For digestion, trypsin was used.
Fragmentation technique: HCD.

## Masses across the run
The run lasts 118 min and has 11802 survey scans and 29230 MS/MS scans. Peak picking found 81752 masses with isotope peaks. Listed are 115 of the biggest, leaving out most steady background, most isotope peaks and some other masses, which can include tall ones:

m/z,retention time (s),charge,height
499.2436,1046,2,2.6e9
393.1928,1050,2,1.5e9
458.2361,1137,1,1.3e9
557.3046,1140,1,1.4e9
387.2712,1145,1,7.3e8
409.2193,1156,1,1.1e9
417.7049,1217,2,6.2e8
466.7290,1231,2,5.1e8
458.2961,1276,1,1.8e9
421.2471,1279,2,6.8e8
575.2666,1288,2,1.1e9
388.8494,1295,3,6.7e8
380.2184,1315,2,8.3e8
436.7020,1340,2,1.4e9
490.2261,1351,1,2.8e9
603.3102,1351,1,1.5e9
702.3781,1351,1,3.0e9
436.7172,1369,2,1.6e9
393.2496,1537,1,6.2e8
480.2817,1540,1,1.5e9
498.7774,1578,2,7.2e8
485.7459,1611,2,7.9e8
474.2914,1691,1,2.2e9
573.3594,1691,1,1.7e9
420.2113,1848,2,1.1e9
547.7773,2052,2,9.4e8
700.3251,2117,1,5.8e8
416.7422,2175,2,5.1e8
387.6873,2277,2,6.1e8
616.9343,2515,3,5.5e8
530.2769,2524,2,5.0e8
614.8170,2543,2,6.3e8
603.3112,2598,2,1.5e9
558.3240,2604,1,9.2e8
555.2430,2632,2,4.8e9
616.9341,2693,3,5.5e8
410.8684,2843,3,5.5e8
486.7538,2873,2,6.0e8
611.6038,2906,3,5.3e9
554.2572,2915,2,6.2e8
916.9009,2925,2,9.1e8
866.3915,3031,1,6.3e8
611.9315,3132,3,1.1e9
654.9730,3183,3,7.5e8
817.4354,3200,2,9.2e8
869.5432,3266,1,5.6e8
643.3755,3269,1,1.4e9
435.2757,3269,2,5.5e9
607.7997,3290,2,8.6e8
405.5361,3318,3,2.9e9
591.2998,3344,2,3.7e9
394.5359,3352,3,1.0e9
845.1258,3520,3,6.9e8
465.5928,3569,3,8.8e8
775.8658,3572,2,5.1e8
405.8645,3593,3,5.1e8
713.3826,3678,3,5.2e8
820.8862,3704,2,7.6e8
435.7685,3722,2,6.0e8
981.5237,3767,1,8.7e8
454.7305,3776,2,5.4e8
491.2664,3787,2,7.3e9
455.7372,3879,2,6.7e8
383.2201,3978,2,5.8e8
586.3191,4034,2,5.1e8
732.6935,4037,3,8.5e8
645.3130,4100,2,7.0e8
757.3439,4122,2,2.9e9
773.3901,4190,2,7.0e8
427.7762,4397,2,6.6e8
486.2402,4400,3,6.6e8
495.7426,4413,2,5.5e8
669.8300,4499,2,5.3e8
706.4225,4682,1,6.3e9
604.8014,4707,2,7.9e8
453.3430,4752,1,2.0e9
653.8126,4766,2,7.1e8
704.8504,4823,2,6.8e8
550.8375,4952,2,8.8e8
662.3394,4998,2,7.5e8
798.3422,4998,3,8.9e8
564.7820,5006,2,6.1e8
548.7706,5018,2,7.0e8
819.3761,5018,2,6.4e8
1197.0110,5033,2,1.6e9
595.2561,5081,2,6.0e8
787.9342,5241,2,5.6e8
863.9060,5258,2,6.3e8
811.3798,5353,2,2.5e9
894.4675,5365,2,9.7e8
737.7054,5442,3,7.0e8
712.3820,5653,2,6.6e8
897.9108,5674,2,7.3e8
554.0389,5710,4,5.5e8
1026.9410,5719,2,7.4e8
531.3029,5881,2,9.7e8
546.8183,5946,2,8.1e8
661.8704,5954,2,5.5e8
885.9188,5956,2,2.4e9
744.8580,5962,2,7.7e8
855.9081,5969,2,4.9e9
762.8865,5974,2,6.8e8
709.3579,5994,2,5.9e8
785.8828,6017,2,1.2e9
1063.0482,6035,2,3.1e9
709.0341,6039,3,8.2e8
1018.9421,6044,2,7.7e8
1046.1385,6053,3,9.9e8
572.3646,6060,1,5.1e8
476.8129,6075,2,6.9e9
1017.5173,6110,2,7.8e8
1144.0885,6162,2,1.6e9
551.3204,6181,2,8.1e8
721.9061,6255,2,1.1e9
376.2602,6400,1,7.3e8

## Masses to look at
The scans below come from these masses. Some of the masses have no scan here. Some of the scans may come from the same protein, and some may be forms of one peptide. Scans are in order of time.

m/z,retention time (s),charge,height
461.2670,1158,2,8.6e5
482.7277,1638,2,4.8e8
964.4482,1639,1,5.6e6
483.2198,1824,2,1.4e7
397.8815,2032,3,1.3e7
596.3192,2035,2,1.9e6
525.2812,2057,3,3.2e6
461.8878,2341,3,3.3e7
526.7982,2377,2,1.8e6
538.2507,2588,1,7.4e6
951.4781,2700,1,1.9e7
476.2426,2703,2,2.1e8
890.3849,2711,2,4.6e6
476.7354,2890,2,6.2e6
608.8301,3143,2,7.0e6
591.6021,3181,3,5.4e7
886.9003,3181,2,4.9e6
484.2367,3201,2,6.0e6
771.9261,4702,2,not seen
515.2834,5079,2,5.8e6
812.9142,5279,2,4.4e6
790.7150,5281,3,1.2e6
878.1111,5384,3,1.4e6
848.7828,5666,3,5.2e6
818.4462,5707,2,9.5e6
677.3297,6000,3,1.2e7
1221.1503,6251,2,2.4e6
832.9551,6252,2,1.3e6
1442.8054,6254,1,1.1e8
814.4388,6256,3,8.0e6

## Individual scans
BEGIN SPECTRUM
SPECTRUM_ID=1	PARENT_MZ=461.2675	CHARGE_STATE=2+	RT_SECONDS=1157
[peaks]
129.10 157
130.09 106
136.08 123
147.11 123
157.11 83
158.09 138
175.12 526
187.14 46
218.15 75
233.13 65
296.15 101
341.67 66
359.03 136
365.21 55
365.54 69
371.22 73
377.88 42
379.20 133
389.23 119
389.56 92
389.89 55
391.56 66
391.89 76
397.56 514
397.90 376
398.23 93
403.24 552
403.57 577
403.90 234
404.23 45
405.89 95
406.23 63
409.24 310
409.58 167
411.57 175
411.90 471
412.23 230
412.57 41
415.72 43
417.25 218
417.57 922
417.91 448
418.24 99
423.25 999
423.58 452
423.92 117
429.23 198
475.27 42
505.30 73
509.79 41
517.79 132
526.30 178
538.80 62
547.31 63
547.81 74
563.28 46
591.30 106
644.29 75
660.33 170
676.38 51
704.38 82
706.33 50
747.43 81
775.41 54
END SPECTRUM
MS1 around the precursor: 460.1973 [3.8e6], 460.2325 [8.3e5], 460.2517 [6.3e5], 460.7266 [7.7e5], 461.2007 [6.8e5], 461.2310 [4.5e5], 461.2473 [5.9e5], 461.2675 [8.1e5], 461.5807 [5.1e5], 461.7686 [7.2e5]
Likeliest peptide: RHPEALAK - unlikely
Peak annotations:
ion	m/z
y1-H2O	129.10
y1	147.11
y1-NH3	130.09
b5	591.30
b5²⁺	296.15
b6	704.38
y2	218.15
b7	775.41

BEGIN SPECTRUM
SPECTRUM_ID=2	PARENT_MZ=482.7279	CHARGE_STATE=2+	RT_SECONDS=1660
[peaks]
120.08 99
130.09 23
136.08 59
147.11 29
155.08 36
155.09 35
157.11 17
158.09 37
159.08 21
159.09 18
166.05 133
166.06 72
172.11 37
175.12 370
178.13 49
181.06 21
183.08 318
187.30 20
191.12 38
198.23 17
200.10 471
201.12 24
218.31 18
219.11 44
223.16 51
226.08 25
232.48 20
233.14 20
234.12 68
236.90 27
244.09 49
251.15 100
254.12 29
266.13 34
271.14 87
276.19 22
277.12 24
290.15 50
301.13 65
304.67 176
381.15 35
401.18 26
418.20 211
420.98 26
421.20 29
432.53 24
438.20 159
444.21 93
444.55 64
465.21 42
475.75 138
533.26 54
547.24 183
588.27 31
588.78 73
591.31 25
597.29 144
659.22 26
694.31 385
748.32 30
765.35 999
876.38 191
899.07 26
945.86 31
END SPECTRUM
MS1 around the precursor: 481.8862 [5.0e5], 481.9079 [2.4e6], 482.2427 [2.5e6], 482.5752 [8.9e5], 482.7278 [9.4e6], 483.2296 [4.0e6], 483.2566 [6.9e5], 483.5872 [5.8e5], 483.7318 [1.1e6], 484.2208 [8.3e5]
Likeliest peptide: AQAFEQDR - confident
Peak annotations:
ion	m/z
y6	765.35
b2	200.10
y5	694.31
y1	175.12
b2-NH3	183.08
b4	418.20
y7-NH3	876.38
y7-H2O²⁺	438.20
imm(F)	120.08
b3	271.14
y2	290.15
internal QD	244.09
internal AF	219.11
internal AF-CO	191.12
a2	172.11
y1-NH3	158.09
y6-NH3	748.32
b3-NH3	254.12
b4-NH3	401.18
internal FE	277.12
y1-H2O	157.11

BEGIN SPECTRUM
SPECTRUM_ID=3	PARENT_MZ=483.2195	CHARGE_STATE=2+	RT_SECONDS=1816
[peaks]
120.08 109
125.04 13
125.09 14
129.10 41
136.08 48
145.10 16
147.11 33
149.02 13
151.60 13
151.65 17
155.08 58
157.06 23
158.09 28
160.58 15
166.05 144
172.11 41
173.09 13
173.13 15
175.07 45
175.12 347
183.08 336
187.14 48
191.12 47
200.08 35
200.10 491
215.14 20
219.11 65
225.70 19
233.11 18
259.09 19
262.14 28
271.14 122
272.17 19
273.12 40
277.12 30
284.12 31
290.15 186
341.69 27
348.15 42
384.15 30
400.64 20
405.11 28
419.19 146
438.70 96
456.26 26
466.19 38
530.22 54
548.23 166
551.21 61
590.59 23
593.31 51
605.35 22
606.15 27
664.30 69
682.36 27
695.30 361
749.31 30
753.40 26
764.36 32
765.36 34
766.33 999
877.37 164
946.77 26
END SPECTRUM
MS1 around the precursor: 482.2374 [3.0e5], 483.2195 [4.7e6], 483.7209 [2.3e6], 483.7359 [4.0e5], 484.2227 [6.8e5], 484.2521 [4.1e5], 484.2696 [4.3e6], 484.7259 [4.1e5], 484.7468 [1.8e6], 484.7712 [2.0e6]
Relative to scan 2, the neutral mass is about 0.98 Da heavier. Recurring here: scan 2's b2, b3, y1 and y2. Moved by the same mass: that scan's y5 to 695.30, y6 to 766.33.
Likeliest peptide: AQAFEQ[+0.9840]DR - confident
Peak annotations:
ion	m/z
y6	766.33
b2	200.10
y5	695.30
y1	175.12
b2-NH3	183.08
y2	290.15
y4	548.23
y7-NH3	877.37
y3	419.19
b3	271.14
imm(F)	120.08
y7-H2O²⁺	438.70
internal AF	219.11
b5-NH3	530.22
internal AF-CO	191.12
y5²⁺	348.15
a2	172.11
y2-NH3	273.12
y6-NH3	749.31
internal FE	277.12
y1-NH3	158.09
internal EQ[+0.9840]	259.09

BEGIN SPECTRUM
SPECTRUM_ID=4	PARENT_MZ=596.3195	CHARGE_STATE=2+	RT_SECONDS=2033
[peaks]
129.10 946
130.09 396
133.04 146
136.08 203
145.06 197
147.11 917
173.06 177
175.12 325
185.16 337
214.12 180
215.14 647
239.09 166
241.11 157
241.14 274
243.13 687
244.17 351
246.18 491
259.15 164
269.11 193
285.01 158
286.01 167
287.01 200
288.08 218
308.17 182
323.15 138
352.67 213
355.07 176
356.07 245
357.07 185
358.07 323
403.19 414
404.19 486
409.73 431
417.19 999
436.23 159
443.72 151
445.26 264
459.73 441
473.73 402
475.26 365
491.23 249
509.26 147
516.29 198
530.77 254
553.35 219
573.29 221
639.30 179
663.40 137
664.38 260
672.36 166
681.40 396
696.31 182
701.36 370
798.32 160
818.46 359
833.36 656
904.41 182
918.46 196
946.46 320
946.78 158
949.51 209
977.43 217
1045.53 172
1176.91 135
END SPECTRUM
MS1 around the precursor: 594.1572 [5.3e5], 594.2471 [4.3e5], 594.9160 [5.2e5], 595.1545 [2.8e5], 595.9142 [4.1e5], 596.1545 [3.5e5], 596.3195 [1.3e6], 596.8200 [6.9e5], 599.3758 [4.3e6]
Likeliest peptide: LEMHQGHLVK - confident
Peak annotations:
ion	m/z
b7²⁺	417.19
y1-H2O	129.10
y1	147.11
b2	243.13
b7	833.36
a2	215.14
y2	246.18
y7²⁺	409.73
b8²⁺	473.73
y6	681.40
y1-NH3	130.09
y8²⁺	475.26
y7	818.46
b8	946.46
y6-NH3	664.38
y9-H2O²⁺	530.77
y5	553.35
y8	949.51
a8	918.46
internal MH	269.11
b6	696.31
internal GHL	308.17
b5	639.30
b9	1045.53
internal QGHL	436.23
internal MH-CO	241.11
internal HQG	323.15

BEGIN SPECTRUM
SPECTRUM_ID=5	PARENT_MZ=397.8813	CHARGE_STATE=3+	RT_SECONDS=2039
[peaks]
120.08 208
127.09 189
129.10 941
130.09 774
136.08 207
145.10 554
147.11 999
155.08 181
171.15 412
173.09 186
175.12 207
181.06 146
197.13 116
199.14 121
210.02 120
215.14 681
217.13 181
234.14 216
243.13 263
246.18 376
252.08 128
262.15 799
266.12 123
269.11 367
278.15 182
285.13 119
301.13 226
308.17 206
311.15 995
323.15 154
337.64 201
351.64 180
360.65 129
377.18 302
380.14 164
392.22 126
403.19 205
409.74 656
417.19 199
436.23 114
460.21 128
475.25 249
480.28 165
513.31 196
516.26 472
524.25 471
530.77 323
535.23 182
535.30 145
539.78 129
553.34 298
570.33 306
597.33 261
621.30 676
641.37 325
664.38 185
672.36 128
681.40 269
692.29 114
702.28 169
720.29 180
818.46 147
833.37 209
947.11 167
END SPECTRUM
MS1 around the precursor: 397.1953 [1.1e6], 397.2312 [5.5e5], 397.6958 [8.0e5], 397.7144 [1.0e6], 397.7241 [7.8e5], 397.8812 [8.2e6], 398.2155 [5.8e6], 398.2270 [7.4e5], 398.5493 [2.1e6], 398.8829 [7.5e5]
Same neutral mass as scan 4, at another charge and at about the same time. The peaks in common include scan 4's b7²⁺, y1, y2, y5, y6, y7, y7²⁺ and y8²⁺.
Likeliest peptide: LEMHQGHLVK - confident
Peak annotations:
ion	m/z
y1	147.11
y1-H2O	129.10
y1-NH3	130.09
a2	215.14
y7²⁺	409.74
y2	246.18
y9-H2O²⁺	530.77
y5	553.34
y6	681.40
b2	243.13
y8²⁺	475.25
b7	833.37
internal GHL	308.17
b7²⁺	417.19
y6-NH3	664.38
internal HQG	323.15
y7	818.46
y9²⁺	539.78
internal HQGH	460.21
internal QGHL	436.23

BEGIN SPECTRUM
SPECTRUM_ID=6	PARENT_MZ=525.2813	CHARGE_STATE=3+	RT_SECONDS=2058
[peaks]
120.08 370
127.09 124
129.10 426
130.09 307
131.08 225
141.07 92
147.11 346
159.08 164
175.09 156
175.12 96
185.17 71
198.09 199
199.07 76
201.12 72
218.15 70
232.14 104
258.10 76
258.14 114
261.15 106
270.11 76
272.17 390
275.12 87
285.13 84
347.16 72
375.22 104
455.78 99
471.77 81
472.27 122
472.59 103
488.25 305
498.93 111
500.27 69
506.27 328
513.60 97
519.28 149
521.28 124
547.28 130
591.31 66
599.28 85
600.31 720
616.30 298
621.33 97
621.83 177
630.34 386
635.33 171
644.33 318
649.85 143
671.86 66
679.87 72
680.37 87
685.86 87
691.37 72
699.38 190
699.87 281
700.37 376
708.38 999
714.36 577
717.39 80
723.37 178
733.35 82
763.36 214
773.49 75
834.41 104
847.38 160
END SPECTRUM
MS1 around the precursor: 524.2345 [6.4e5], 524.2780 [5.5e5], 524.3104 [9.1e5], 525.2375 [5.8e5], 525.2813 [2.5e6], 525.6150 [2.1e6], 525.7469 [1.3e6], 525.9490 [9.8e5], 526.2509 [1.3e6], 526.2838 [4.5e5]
Likeliest peptide: GTGVGGRITREDVEK - probable
Peak annotations:
ion	m/z
y13²⁺	708.38
b12²⁺	600.31
b14²⁺	714.36
y1-H2O	129.10
y11²⁺	630.34
y13-NH3²⁺ iso1	700.37
y1	147.11
y14³⁺	506.27
y1-NH3	130.09
y13-NH3²⁺	699.87
a2	131.08
b3-H2O	198.09
y13-H2O²⁺	699.38
y11-NH3²⁺	621.83
b2	159.08
prec-H2O³⁺	519.28
b13²⁺	649.85
y2-H2O	258.14
y3	375.22
y13³⁺	472.59
y11-H2O²⁺	621.33
b2-H2O	141.07
y12²⁺ iso1	680.37
y12²⁺	679.87
b12-H2O²⁺	591.31

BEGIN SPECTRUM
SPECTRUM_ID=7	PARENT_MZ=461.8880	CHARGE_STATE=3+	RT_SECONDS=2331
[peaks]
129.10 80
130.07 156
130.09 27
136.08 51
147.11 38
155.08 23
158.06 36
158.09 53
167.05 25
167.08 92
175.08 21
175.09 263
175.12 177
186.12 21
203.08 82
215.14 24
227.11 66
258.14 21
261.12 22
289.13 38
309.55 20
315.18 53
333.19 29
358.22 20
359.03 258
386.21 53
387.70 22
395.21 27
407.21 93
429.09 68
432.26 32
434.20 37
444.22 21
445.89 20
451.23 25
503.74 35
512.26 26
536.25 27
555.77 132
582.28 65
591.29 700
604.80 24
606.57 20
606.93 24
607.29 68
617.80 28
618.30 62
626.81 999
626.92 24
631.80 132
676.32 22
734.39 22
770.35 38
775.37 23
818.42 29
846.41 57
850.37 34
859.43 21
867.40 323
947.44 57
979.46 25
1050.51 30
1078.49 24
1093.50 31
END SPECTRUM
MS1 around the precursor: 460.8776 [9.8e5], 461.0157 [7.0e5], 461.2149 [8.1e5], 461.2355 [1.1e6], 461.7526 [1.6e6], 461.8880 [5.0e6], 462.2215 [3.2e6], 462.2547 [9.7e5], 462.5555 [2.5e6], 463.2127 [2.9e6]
Likeliest peptide: none found

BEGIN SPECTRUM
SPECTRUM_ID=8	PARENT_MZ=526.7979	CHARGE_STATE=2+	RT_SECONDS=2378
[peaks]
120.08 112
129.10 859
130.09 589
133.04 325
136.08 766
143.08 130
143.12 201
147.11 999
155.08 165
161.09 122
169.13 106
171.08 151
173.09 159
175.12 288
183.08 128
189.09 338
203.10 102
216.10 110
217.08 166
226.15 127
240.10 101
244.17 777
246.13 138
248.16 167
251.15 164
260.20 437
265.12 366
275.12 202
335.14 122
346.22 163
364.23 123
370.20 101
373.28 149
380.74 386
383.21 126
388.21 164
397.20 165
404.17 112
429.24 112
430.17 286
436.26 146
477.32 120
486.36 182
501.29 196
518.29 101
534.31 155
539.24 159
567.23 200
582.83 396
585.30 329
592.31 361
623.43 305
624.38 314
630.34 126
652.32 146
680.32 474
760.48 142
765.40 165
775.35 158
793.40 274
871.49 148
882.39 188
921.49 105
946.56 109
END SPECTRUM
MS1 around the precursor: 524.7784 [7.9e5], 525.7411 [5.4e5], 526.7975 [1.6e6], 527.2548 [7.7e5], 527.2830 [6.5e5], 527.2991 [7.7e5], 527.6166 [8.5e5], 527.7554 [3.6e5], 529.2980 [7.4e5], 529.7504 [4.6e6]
Likeliest peptide: YEHHLLLK - confident
Peak annotations:
ion	m/z
y1	147.11
y1-H2O	129.10
imm(Y)	136.08
y1-NH3	130.09
b5	680.32
y2	260.20
y6²⁺	380.74
a2	265.12
y5	623.43
b3	430.17
b6	793.40
b4	567.23
internal HHLL	501.29
y4	486.36
a6	765.40
b6²⁺	397.20
internal HHL	388.21
a4	539.24
y3	373.28
y7-H2O²⁺	436.26
a5	652.32
y6	760.48
internal HLL	364.23
internal HLLL	477.32
internal EHH	404.17
prec-NH3²⁺	518.29

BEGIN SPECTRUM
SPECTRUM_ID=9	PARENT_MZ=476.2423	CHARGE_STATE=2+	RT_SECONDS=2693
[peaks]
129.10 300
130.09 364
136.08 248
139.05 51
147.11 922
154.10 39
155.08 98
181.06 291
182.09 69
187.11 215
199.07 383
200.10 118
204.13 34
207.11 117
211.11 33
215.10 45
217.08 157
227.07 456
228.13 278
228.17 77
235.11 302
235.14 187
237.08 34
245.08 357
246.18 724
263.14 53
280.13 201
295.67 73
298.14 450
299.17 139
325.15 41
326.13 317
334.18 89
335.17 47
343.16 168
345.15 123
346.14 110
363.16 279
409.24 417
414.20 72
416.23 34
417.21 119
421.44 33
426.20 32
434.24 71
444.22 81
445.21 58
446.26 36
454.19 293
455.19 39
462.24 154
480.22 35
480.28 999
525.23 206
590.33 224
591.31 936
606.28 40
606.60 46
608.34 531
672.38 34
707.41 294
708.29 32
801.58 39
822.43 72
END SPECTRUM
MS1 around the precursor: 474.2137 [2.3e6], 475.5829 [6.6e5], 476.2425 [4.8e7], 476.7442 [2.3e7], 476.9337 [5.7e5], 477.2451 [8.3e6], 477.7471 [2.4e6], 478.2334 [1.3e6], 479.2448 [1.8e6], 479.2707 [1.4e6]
Likeliest peptide: EDVQAYVK - confident
Peak annotations:
ion	m/z
y4	480.28
y5-NH3	591.31
y1	147.11
y2	246.18
y5	608.34
b2-H2O	227.07
y3	409.24
y1-NH3	130.09
b2	245.08
b3-H2O	326.13
internal AY	235.11
y1-H2O	129.10
y6	707.41
b4-H2O	454.19
internal QAY	363.16
internal VQ	228.13
imm(Y)	136.08
internal DV-CO	187.11
b5-H2O	525.23
internal YV-CO	235.14
internal DVQ	343.16
a2	217.08
internal VQAY	462.24
internal VQA	299.17
internal QA	200.10
internal AY-CO	207.11
internal AYV	334.18
y2-H2O	228.17
internal DVQA	414.20
y7	822.43
internal YV	263.14
internal DV	215.10

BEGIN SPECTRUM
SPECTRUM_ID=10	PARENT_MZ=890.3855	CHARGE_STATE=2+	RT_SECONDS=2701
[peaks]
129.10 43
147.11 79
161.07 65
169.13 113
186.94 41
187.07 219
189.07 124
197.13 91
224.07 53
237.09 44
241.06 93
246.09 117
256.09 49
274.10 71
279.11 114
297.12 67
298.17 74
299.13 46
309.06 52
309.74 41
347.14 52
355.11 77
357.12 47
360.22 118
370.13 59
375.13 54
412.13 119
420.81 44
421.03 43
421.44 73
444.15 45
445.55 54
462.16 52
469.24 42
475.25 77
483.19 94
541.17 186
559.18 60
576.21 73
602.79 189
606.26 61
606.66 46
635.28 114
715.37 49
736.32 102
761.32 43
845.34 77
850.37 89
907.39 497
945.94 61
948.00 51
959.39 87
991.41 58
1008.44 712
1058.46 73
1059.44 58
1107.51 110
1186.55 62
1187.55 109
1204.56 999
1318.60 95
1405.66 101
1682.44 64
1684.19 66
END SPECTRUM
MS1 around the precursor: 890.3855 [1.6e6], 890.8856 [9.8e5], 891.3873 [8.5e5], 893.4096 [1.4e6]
Likeliest peptide: GMGESNPVTGNTC[+57.0215]DNVK - confident
Peak annotations:
ion	m/z
y11	1204.56
y9	1008.44
y8	907.39
internal GE	187.07
y11²⁺	602.79
b2	189.07
y3	360.22
b3	246.09
y5	635.28
internal PV-CO	169.13
y10	1107.51
y11-NH3	1187.55
y6	736.32
y12	1318.60
internal PV	197.13
y7	850.37
y1	147.11
y4	475.25
internal PVT	298.17
b6	576.21
internal GES	274.10
a2	161.07
y11-H2O	1186.55
b6-NH3	559.18
y9-NH3	991.41
b4	375.13
a4	347.14
b5	462.16
internal GES-H2O	256.09
b4-H2O	357.12
internal SNP	299.13
b5-H2O	444.15
y1-H2O	129.10
internal PVTGN	469.24

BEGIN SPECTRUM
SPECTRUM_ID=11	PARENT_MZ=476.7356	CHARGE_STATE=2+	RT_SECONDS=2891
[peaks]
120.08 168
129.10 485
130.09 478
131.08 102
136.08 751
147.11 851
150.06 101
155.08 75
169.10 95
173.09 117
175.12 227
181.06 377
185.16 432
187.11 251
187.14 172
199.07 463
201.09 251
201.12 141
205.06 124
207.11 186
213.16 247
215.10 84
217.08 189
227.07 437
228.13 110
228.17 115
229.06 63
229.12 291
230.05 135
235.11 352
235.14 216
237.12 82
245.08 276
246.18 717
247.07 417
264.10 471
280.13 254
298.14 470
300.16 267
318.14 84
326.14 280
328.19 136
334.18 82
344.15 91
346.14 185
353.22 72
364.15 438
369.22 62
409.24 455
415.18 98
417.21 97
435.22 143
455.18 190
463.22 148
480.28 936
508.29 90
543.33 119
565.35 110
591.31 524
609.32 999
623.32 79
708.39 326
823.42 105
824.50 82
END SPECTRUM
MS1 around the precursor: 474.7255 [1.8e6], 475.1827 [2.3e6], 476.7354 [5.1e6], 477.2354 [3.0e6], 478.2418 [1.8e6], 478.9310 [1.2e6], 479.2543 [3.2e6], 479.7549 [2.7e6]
Relative to scan 9, this peptide measures about 0.99 Da heavier. The peaks in common include scan 9's b2, y1, y2, y3 and y4. Shifted by that mass: scan 9's y5 to 609.32, y6 to 708.39, y7 to 823.42.
Likeliest peptide: EDVQ[+0.9840]AYVK - confident
Peak annotations:
ion	m/z
y5	609.32
y4	480.28
y1	147.11
imm(Y)	136.08
y2	246.18
y1-H2O	129.10
y1-NH3	130.09
y3	409.24
internal Q[+0.9840]AY	364.15
b2-H2O	227.07
internal AY	235.11
y6	708.39
internal VQ[+0.9840]	229.12
b3-H2O	326.14
b2	245.08
internal VQ[+0.9840]A	300.16
internal Q[+0.9840]A	201.09
internal DV-CO	187.11
b4-H2O	455.18
a2	217.08
internal AY-CO	207.11
internal VQ[+0.9840]AY	463.22
internal VQ[+0.9840]-CO	201.12
internal Q[+0.9840]A-CO	173.09
y2-H2O	228.17
y7	823.42
internal DVQ[+0.9840]A	415.18
b3	344.15
internal DV	215.10
internal AYV	334.18

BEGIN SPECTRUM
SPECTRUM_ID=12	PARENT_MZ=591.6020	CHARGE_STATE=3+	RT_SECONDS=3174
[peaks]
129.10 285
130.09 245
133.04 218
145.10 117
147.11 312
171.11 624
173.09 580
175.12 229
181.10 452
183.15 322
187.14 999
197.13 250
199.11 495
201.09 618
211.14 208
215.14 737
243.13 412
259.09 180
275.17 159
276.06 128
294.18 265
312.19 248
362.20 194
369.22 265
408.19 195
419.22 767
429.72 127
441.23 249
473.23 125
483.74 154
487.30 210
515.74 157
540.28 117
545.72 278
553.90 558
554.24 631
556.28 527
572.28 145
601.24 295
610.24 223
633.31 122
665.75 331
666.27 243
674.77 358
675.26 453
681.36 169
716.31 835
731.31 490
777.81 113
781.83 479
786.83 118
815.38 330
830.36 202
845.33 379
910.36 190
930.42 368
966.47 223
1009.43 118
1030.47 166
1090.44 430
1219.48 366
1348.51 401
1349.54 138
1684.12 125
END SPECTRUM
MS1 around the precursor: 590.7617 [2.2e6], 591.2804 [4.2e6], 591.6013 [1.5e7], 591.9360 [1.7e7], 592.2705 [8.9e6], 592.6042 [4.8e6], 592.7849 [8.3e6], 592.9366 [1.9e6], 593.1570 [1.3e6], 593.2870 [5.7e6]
Likeliest peptide: IPTLEEC[+57.0215]DVC[+57.0215]HGSGAK - confident
Peak annotations:
ion	m/z
internal TL-CO	187.14
y7	716.31
y5	419.22
internal TL	215.14
y15³⁺ iso1	554.24
internal PT-CO	171.11
y4-NH3²⁺	173.09
y15³⁺	553.90
y6	556.28
internal PT	199.11
y13²⁺	731.31
y14²⁺	781.83
internal PT-H2O	181.10
y10	1090.44
internal LE	243.13
y12	1348.51
y9	930.42
y11	1219.48
y12²⁺	674.77
y8	815.38
a2	183.15
y1	147.11
y11-H2O²⁺	601.24
y1-H2O	129.10
y10²⁺	545.72
b3-H2O	294.18
internal TL-H2O	197.13
internal PTLE	441.23
b3	312.19
y1-NH3	130.09
y11²⁺	610.24
imm(C(cam))	133.04
b2	211.14
y15²⁺	830.36
y8²⁺	408.19
y4	362.20
internal EE	259.09
y3	275.17
internal C[+57.0215]D	276.06

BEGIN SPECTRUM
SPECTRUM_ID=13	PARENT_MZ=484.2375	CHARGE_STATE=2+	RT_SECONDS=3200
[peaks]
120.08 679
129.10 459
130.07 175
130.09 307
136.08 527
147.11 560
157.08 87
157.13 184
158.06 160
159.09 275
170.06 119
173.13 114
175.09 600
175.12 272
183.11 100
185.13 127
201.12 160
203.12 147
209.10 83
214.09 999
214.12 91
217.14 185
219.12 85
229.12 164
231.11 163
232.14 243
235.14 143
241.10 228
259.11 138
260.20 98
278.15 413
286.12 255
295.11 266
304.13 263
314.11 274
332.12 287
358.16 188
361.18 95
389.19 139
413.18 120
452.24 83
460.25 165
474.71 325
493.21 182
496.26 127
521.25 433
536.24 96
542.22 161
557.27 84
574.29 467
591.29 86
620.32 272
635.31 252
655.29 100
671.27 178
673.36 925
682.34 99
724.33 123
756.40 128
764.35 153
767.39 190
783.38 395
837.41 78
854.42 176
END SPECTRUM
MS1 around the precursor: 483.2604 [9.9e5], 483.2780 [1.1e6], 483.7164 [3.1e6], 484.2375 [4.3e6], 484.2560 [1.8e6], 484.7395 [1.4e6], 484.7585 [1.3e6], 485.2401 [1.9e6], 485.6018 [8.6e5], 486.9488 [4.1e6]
Likeliest peptide: FM[+15.9949]VNVEGR - confident
Peak annotations:
ion	m/z
y6	673.36
imm(F)	120.08
y5	574.29
y1	175.12
b2	295.11
y2	232.14
y4	460.25
b2-CH4SO	231.11
y7-CH4SO	756.40
y3	361.18
y5-NH3	557.27
prec-CH4SO²⁺	452.24
Likely also present: LAYVSC[+57.0215]VR (2+, m/z 484.25): b2 185.13, y4 521.25, y5 620.32, y6 783.38, y7 854.42

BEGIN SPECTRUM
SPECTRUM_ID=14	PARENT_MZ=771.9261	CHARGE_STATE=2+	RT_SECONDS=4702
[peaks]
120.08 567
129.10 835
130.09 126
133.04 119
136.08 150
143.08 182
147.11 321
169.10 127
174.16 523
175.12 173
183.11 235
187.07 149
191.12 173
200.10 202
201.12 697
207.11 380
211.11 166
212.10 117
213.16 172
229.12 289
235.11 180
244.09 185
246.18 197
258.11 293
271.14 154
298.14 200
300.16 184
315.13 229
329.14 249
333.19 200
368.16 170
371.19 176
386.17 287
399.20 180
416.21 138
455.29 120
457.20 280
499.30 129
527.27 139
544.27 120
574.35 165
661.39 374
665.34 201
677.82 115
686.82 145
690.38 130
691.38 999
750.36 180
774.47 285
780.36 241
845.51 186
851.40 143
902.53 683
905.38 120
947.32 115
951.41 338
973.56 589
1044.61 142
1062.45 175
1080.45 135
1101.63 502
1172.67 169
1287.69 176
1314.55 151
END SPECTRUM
Likeliest peptide: GAIEAGAAGAISGSAIVK - confident
Peak annotations:
ion	m/z
y1-H2O	129.10
y10	902.53
y11	973.56
y13	1101.63
y7	661.39
y1	147.11
internal EAG	258.11
y8	774.47
internal EAGA	329.14
internal AGA	200.10
y2	246.18
y9	845.51
b4	371.19
y14	1172.67
y6	574.35
internal AGAA	271.14
y12	1044.61
y1-NH3	130.09

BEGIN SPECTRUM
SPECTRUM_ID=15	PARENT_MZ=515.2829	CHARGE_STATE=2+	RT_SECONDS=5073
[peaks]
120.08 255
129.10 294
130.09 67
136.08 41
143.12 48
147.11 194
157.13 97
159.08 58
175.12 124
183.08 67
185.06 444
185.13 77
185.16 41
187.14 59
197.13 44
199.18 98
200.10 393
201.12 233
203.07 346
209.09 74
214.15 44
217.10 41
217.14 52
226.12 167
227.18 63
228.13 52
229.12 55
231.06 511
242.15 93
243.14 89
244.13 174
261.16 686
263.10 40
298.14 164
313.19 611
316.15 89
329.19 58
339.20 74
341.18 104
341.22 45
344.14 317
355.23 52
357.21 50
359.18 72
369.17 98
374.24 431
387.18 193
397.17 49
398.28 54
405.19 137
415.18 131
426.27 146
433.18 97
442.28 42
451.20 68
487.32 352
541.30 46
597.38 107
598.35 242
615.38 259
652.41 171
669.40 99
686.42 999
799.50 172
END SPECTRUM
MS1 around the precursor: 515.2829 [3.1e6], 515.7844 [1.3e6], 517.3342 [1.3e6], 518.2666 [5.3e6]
Likeliest peptide: DDIAQLLNK - confident
Peak annotations:
ion	m/z
y6	686.42
y2	261.16
internal IAQ	313.19
b2	231.06
y3	374.24
internal AQ	200.10
y4	487.32
a2	203.07
b3	344.14
y1-H2O	129.10
y5	615.38
y5-NH3	598.35
internal DI-CO	201.12
y1	147.11
y2-NH3	244.13
y7	799.50
internal IAQL	426.27
b4	415.18
y6-NH3	669.40
internal LL-CO	199.18
internal IA-CO	157.13
internal QL	242.15
a3	316.15
y2-H2O	243.14
internal IA	185.13
y1-NH3	130.09
internal LL	227.18
internal DI	229.12
internal LN	228.13
internal QLL	355.23
y3-NH3	357.21
internal LLN	341.22
internal QL-CO	214.15

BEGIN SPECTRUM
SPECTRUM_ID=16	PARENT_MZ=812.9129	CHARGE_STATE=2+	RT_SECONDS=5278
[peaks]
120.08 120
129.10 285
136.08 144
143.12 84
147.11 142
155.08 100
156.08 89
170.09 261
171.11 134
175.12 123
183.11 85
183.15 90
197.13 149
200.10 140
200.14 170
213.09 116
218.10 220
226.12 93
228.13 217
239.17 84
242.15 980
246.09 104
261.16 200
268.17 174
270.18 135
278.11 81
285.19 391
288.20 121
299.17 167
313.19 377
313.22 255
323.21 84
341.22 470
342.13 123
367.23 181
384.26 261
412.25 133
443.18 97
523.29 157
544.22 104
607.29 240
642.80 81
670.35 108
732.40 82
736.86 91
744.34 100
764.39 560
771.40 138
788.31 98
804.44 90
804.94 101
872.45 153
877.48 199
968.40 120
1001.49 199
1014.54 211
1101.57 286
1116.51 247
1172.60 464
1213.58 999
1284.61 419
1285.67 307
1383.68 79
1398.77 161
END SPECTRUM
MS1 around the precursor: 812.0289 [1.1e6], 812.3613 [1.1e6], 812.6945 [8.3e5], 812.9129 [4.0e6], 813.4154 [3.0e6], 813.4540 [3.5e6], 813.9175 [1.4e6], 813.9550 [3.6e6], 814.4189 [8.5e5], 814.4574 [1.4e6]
Likeliest peptide: unidentified

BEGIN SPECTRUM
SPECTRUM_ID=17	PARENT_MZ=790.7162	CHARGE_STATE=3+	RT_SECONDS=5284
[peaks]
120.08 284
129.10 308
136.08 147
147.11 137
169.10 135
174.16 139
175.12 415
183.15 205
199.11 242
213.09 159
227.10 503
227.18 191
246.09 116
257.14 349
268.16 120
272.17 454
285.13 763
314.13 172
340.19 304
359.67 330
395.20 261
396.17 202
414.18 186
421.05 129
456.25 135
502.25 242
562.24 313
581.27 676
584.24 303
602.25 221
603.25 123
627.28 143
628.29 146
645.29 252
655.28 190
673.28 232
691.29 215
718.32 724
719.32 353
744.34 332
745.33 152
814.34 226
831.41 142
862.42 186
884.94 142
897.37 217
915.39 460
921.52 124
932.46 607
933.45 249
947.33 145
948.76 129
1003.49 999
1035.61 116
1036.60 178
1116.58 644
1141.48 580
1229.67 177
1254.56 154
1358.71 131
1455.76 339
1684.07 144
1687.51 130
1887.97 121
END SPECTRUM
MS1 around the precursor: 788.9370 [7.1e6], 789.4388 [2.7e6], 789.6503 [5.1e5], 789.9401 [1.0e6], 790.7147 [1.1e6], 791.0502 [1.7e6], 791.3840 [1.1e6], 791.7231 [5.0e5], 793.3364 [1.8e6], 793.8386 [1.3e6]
Likeliest peptide: HFESTPDTPEIIATIHGEGYR - confident
Peak annotations:
ion	m/z
y9	1003.49
b2	285.13
y6	718.32
y5	581.27
y10	1116.58
y8	932.46
b10	1141.48
internal PE	227.10
b8	915.39
y1	175.12
a2	257.14
y13	1455.76
y6²⁺	359.67
b10-H2O²⁺	562.24
internal PEI	340.19
b5-H2O	584.24
imm(F)	120.08
y3	395.20
internal TP	199.11
y9²⁺	502.25
b7	814.34
b5	602.25
b8-H2O	897.37
b3-H2O	396.17
internal II	227.18
b3	414.18
y11	1229.67
internal TPD	314.13
internal PD	213.09
b11	1254.56
imm(Y)	136.08
y7	831.41
y16²⁺	884.94
y12	1358.71

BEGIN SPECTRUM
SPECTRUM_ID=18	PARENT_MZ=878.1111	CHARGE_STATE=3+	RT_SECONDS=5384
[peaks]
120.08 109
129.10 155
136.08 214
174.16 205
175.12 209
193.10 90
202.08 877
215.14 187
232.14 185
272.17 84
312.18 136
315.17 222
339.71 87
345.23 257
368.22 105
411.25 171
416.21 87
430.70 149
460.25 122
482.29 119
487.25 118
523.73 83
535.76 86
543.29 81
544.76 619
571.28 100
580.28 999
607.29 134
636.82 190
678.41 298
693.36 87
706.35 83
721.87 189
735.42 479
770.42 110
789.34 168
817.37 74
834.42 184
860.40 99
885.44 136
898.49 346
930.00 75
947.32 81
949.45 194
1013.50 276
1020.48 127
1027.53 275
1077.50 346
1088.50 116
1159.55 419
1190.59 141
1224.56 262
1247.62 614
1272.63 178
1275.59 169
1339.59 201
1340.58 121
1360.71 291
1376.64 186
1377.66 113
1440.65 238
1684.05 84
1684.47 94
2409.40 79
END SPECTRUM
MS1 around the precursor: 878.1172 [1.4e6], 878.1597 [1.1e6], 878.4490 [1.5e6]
Likeliest peptide: IAGHHSQ[+0.9840]QIDAILGYEYGPVAVHR - possible; or IAGHHSQQ[+0.9840]IDAILGYEYGPVAVHR - possible
Peak annotations under the best match:
ion	m/z
b11²⁺	580.28
b10²⁺	544.76
y11	1247.62
y7	735.42
b11	1159.55
y8	898.49
y6	678.41
y12	1360.71
y9	1027.53
imm(Y)	136.08
y1	175.12
b17²⁺	949.45
b12²⁺	636.82
b14²⁺	721.87
b12	1272.63
y3	411.25
b8²⁺	430.70
y10	1190.59
y2	312.18
y4	482.29
b9²⁺	487.25
y7²⁺	368.22
b11-H2O²⁺	571.28
b8	860.40
y6²⁺	339.71
b13²⁺	693.36
b10-H2O²⁺	535.76

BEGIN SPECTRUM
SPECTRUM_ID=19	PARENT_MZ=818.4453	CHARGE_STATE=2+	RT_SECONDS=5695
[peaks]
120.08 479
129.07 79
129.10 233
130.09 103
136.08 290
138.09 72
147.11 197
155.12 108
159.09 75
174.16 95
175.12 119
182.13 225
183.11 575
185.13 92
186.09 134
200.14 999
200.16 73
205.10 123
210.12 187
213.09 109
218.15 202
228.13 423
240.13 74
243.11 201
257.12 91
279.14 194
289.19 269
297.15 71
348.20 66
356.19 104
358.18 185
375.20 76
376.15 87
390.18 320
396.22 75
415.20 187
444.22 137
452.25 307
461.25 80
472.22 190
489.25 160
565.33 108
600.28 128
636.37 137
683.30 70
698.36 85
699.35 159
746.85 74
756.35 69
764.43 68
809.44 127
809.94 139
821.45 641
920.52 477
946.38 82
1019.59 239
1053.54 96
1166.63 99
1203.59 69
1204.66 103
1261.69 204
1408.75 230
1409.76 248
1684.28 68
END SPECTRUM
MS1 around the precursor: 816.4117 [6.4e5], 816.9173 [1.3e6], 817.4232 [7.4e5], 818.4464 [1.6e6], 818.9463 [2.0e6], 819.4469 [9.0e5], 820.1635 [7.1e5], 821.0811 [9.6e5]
Likeliest peptide: QVFGGQVVGQALYAAK - confident
Peak annotations:
ion	m/z
a2	200.14
y8	821.45
imm(F)	120.08
y9	920.52
b2	228.13
internal FGGQ	390.18
y4	452.25
imm(Y)	136.08
y3	289.19
y14 iso1	1409.76
y10	1019.59
y1-H2O	129.10
y14	1408.75
y13	1261.69
y2	218.15
internal GGQ	243.11
y1	147.11
b5-NH3	472.22
b2-H2O	210.12
b4-NH3	415.20
b3-NH3	358.18
b5	489.25
b7-NH3	699.35
prec-H2O²⁺ iso1	809.94
y6	636.37
internal GQ	186.09
b6-NH3	600.28
prec-H2O²⁺	809.44
internal FG	205.10
y5	565.33
internal VGQA	356.19
y12	1204.66
y1-NH3	130.09
b12-H2O	1166.63
b11-H2O	1053.54
internal AL	185.13
internal GQA	257.12
b7-H2O	698.36
a5	461.25
b3	375.20
y7	764.43

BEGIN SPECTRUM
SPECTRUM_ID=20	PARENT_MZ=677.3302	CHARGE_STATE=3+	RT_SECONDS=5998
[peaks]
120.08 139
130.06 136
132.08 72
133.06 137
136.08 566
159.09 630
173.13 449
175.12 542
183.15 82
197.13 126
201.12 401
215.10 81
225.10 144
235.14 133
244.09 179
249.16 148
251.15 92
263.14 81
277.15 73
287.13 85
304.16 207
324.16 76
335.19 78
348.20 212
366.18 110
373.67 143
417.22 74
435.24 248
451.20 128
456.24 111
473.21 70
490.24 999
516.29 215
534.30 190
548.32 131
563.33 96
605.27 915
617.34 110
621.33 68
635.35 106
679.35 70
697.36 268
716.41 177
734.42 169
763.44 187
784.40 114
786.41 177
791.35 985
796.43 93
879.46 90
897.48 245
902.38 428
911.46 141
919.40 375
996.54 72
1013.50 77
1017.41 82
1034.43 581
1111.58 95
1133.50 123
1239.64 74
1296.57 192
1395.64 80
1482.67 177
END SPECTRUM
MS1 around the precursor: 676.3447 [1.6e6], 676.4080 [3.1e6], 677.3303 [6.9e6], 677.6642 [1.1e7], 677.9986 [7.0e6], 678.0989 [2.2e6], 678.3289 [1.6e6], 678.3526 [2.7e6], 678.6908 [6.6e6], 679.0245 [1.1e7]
Likeliest peptide: LSPLHSVYVDQWDWER - confident
Peak annotations:
ion	m/z
y3	490.24
y5	791.35
y4	605.27
imm(W)	159.09
y7	1034.43
imm(Y)	136.08
y1	175.12
a2	173.13
y6-NH3	902.38
b2	201.12
y6	919.40
internal PLHSVY	697.36
b8	897.48
internal PLH	348.20
y2	304.16
y9	1296.57
internal PLHSV	534.30
internal DQ	244.09
y11	1482.67
b7-H2O	716.41
b7	734.42
internal HS	225.10
internal VY-CO	235.14
b5	548.32
y6-H2O²⁺	451.20
y8	1133.50
b6-H2O	617.34
b6	635.35
b10	1111.58
internal LH	251.15
b8-H2O	879.46
y2-NH3	287.13
y7-NH3	1017.41
internal VY	263.14
internal VD	215.10
y10	1395.64
b11	1239.64
b9	996.54
y3-NH3	473.21

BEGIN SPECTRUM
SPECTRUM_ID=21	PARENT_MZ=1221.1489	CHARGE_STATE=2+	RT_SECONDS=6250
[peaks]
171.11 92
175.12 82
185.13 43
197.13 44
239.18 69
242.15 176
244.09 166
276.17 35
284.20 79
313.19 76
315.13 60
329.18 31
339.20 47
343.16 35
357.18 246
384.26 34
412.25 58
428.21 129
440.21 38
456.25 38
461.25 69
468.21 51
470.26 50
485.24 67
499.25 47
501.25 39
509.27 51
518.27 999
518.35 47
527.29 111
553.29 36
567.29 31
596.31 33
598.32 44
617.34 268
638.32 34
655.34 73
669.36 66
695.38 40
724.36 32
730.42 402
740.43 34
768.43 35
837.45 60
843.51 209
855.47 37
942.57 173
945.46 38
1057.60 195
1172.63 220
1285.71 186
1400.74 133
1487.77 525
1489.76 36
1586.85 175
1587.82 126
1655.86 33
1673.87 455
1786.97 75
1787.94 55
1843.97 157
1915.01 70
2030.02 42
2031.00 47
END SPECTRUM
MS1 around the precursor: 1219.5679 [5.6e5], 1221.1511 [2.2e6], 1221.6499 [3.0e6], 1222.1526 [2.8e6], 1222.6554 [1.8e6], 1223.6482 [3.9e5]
Likeliest peptide: VALQDAGLSVSDIN[+0.9840]DVILVGGQTR - confident
Peak annotations:
ion	m/z
y5	518.27
y14	1487.77
y16	1673.87
y7	730.42
y6	617.34
internal LQD	357.18
y11	1172.63
y8	843.51
y10	1057.60
y12	1285.71
internal LQ	242.15
y15	1586.85
y9	942.57
internal QD	244.09
y18	1843.97
y13	1400.74
internal ALQD	428.21
b5	527.29
b2	171.11
y1	175.12
b3	284.20
internal ALQ	313.19
y17	1786.97
b7	655.34
y19	1915.01
y4	461.25
internal QDA	315.13
y16²⁺	837.45
b4	412.25
b5-H2O	509.27
b6	598.32
internal AL	185.13
y20	2030.02
y5-NH3	501.25
b9	855.47
y2	276.17
b8	768.43
b7-NH3	638.32
a8	740.43
a4	384.26
y16-H2O	1655.86
internal AGLS	329.18

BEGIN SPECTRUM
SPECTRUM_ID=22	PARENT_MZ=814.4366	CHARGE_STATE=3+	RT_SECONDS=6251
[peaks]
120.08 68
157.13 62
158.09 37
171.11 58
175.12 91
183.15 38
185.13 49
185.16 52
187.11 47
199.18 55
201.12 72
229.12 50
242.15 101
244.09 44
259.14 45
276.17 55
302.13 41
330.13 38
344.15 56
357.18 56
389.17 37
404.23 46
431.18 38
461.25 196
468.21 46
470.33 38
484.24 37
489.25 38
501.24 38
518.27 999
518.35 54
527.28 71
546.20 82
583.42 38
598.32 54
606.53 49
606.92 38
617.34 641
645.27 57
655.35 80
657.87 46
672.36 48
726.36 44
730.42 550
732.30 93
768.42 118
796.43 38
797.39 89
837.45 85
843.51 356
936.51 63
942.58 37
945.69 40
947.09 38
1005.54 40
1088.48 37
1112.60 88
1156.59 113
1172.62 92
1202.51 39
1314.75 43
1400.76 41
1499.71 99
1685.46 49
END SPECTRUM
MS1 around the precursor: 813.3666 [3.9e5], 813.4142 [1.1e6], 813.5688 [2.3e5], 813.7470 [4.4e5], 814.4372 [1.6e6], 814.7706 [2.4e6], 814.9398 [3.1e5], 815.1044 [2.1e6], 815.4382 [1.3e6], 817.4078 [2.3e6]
Same neutral mass as scan 21, in a different charge state and at about the same time. Shared peaks include scan 21's y5, y6, y7, y8, y9, y11, y13 and y16²⁺.
Likeliest peptide: VALQDAGLSVSDIN[+0.9840]DVILVGGQTR - likely; or VALQDAGLSVSDINDVILVGGQTR via the M+1 peak - unlikely
Peak annotations under the best match:
ion	m/z
y5	518.27
y6	617.34
y7	730.42
y8	843.51
y4	461.25
b8	768.42
b12	1156.59
internal LQ	242.15
b15	1499.71
y11	1172.62
y1	175.12
y16²⁺	837.45
internal LS	201.12
b5	527.28
b10-H2O	936.51
internal AL-CO	157.13
b2	171.11
internal LQD	357.18
internal DIN[+0.9840]	344.15
y2	276.17
b6	598.32
internal DI	229.12
internal AL	185.13
internal SV	187.11
y3	404.23
y2-NH3	259.14
internal QD	244.09
y13	1400.76
internal VSD	302.13
internal SDIN[+0.9840]	431.18
internal N[+0.9840]DV	330.13
y5-NH3	501.24
y9	942.58
internal SVSD	389.17
y1-NH3	158.09

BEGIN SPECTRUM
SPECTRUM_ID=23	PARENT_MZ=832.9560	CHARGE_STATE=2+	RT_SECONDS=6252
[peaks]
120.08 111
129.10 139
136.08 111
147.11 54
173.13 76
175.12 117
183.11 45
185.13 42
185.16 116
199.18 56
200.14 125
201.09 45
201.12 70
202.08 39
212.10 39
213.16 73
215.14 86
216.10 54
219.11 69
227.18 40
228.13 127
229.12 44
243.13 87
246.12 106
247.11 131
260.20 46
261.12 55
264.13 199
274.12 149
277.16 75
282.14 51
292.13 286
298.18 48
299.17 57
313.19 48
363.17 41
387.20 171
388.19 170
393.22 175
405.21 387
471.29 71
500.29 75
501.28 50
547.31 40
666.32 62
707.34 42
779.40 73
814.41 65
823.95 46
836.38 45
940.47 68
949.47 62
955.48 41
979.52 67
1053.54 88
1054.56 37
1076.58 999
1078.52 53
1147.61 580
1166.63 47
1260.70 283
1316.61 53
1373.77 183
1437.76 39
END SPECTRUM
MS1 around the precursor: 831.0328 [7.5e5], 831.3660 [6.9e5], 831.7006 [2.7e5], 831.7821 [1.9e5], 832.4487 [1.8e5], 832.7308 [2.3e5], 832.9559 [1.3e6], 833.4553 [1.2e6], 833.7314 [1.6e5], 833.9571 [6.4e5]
Likeliest peptide: QYLIAPSILSADFAR - confident
Peak annotations:
ion	m/z
y10	1076.58
y11	1147.61
b3	405.21
b2	292.13
y12	1260.70
a2	264.13
y13	1373.77
y3	393.22
b3-H2O	387.20
b3-NH3	388.19
b2-H2O	274.12
y1	175.12
imm(Y)	136.08
imm(F)	120.08
internal SI-CO	173.13
b4-H2O	500.29
internal YL	277.16
y7	779.40
internal SI	201.12
internal FA	219.11
y9	979.52
y6	666.32
internal LI-CO	199.18
b4-NH3	501.28
internal PSI	298.18
prec-H2O²⁺	823.95
internal SI-H2O	183.11
internal IA	185.13
internal LI	227.18

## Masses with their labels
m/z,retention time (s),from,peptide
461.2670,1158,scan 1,RHPEALAK (only a guess)
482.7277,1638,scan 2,AQAFEQDR
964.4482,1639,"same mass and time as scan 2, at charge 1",AQAFEQDR
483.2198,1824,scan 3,AQAFEQ[+0.9840]DR
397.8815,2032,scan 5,LEMHQGHLVK
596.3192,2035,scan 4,LEMHQGHLVK
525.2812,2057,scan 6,GTGVGGRITREDVEK
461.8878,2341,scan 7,unassigned
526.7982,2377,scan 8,YEHHLLLK
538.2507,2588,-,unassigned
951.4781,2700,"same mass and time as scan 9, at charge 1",EDVQAYVK
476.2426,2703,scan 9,EDVQAYVK
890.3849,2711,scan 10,GMGESNPVTGNTC[+57.0215]DNVK
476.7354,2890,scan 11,EDVQ[+0.9840]AYVK
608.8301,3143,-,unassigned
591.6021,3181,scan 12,IPTLEEC[+57.0215]DVC[+57.0215]HGSGAK
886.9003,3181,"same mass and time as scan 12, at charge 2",IPTLEEC[+57.0215]DVC[+57.0215]HGSGAK
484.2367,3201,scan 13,FM[+15.9949]VNVEGR
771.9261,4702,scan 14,GAIEAGAAGAISGSAIVK
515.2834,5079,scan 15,DDIAQLLNK
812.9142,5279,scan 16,unassigned
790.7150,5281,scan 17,HFESTPDTPEIIATIHGEGYR
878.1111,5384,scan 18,IAGHHSQ[+0.9840]QIDAILGYEYGPVAVHR (site uncertain)
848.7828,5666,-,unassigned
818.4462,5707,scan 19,QVFGGQVVGQALYAAK
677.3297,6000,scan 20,LSPLHSVYVDQWDWER
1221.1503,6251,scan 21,VALQDAGLSVSDIN[+0.9840]DVILVGGQTR
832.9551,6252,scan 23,QYLIAPSILSADFAR
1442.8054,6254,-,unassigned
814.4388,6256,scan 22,VALQDAGLSVSDIN[+0.9840]DVILVGGQTR (uncertain)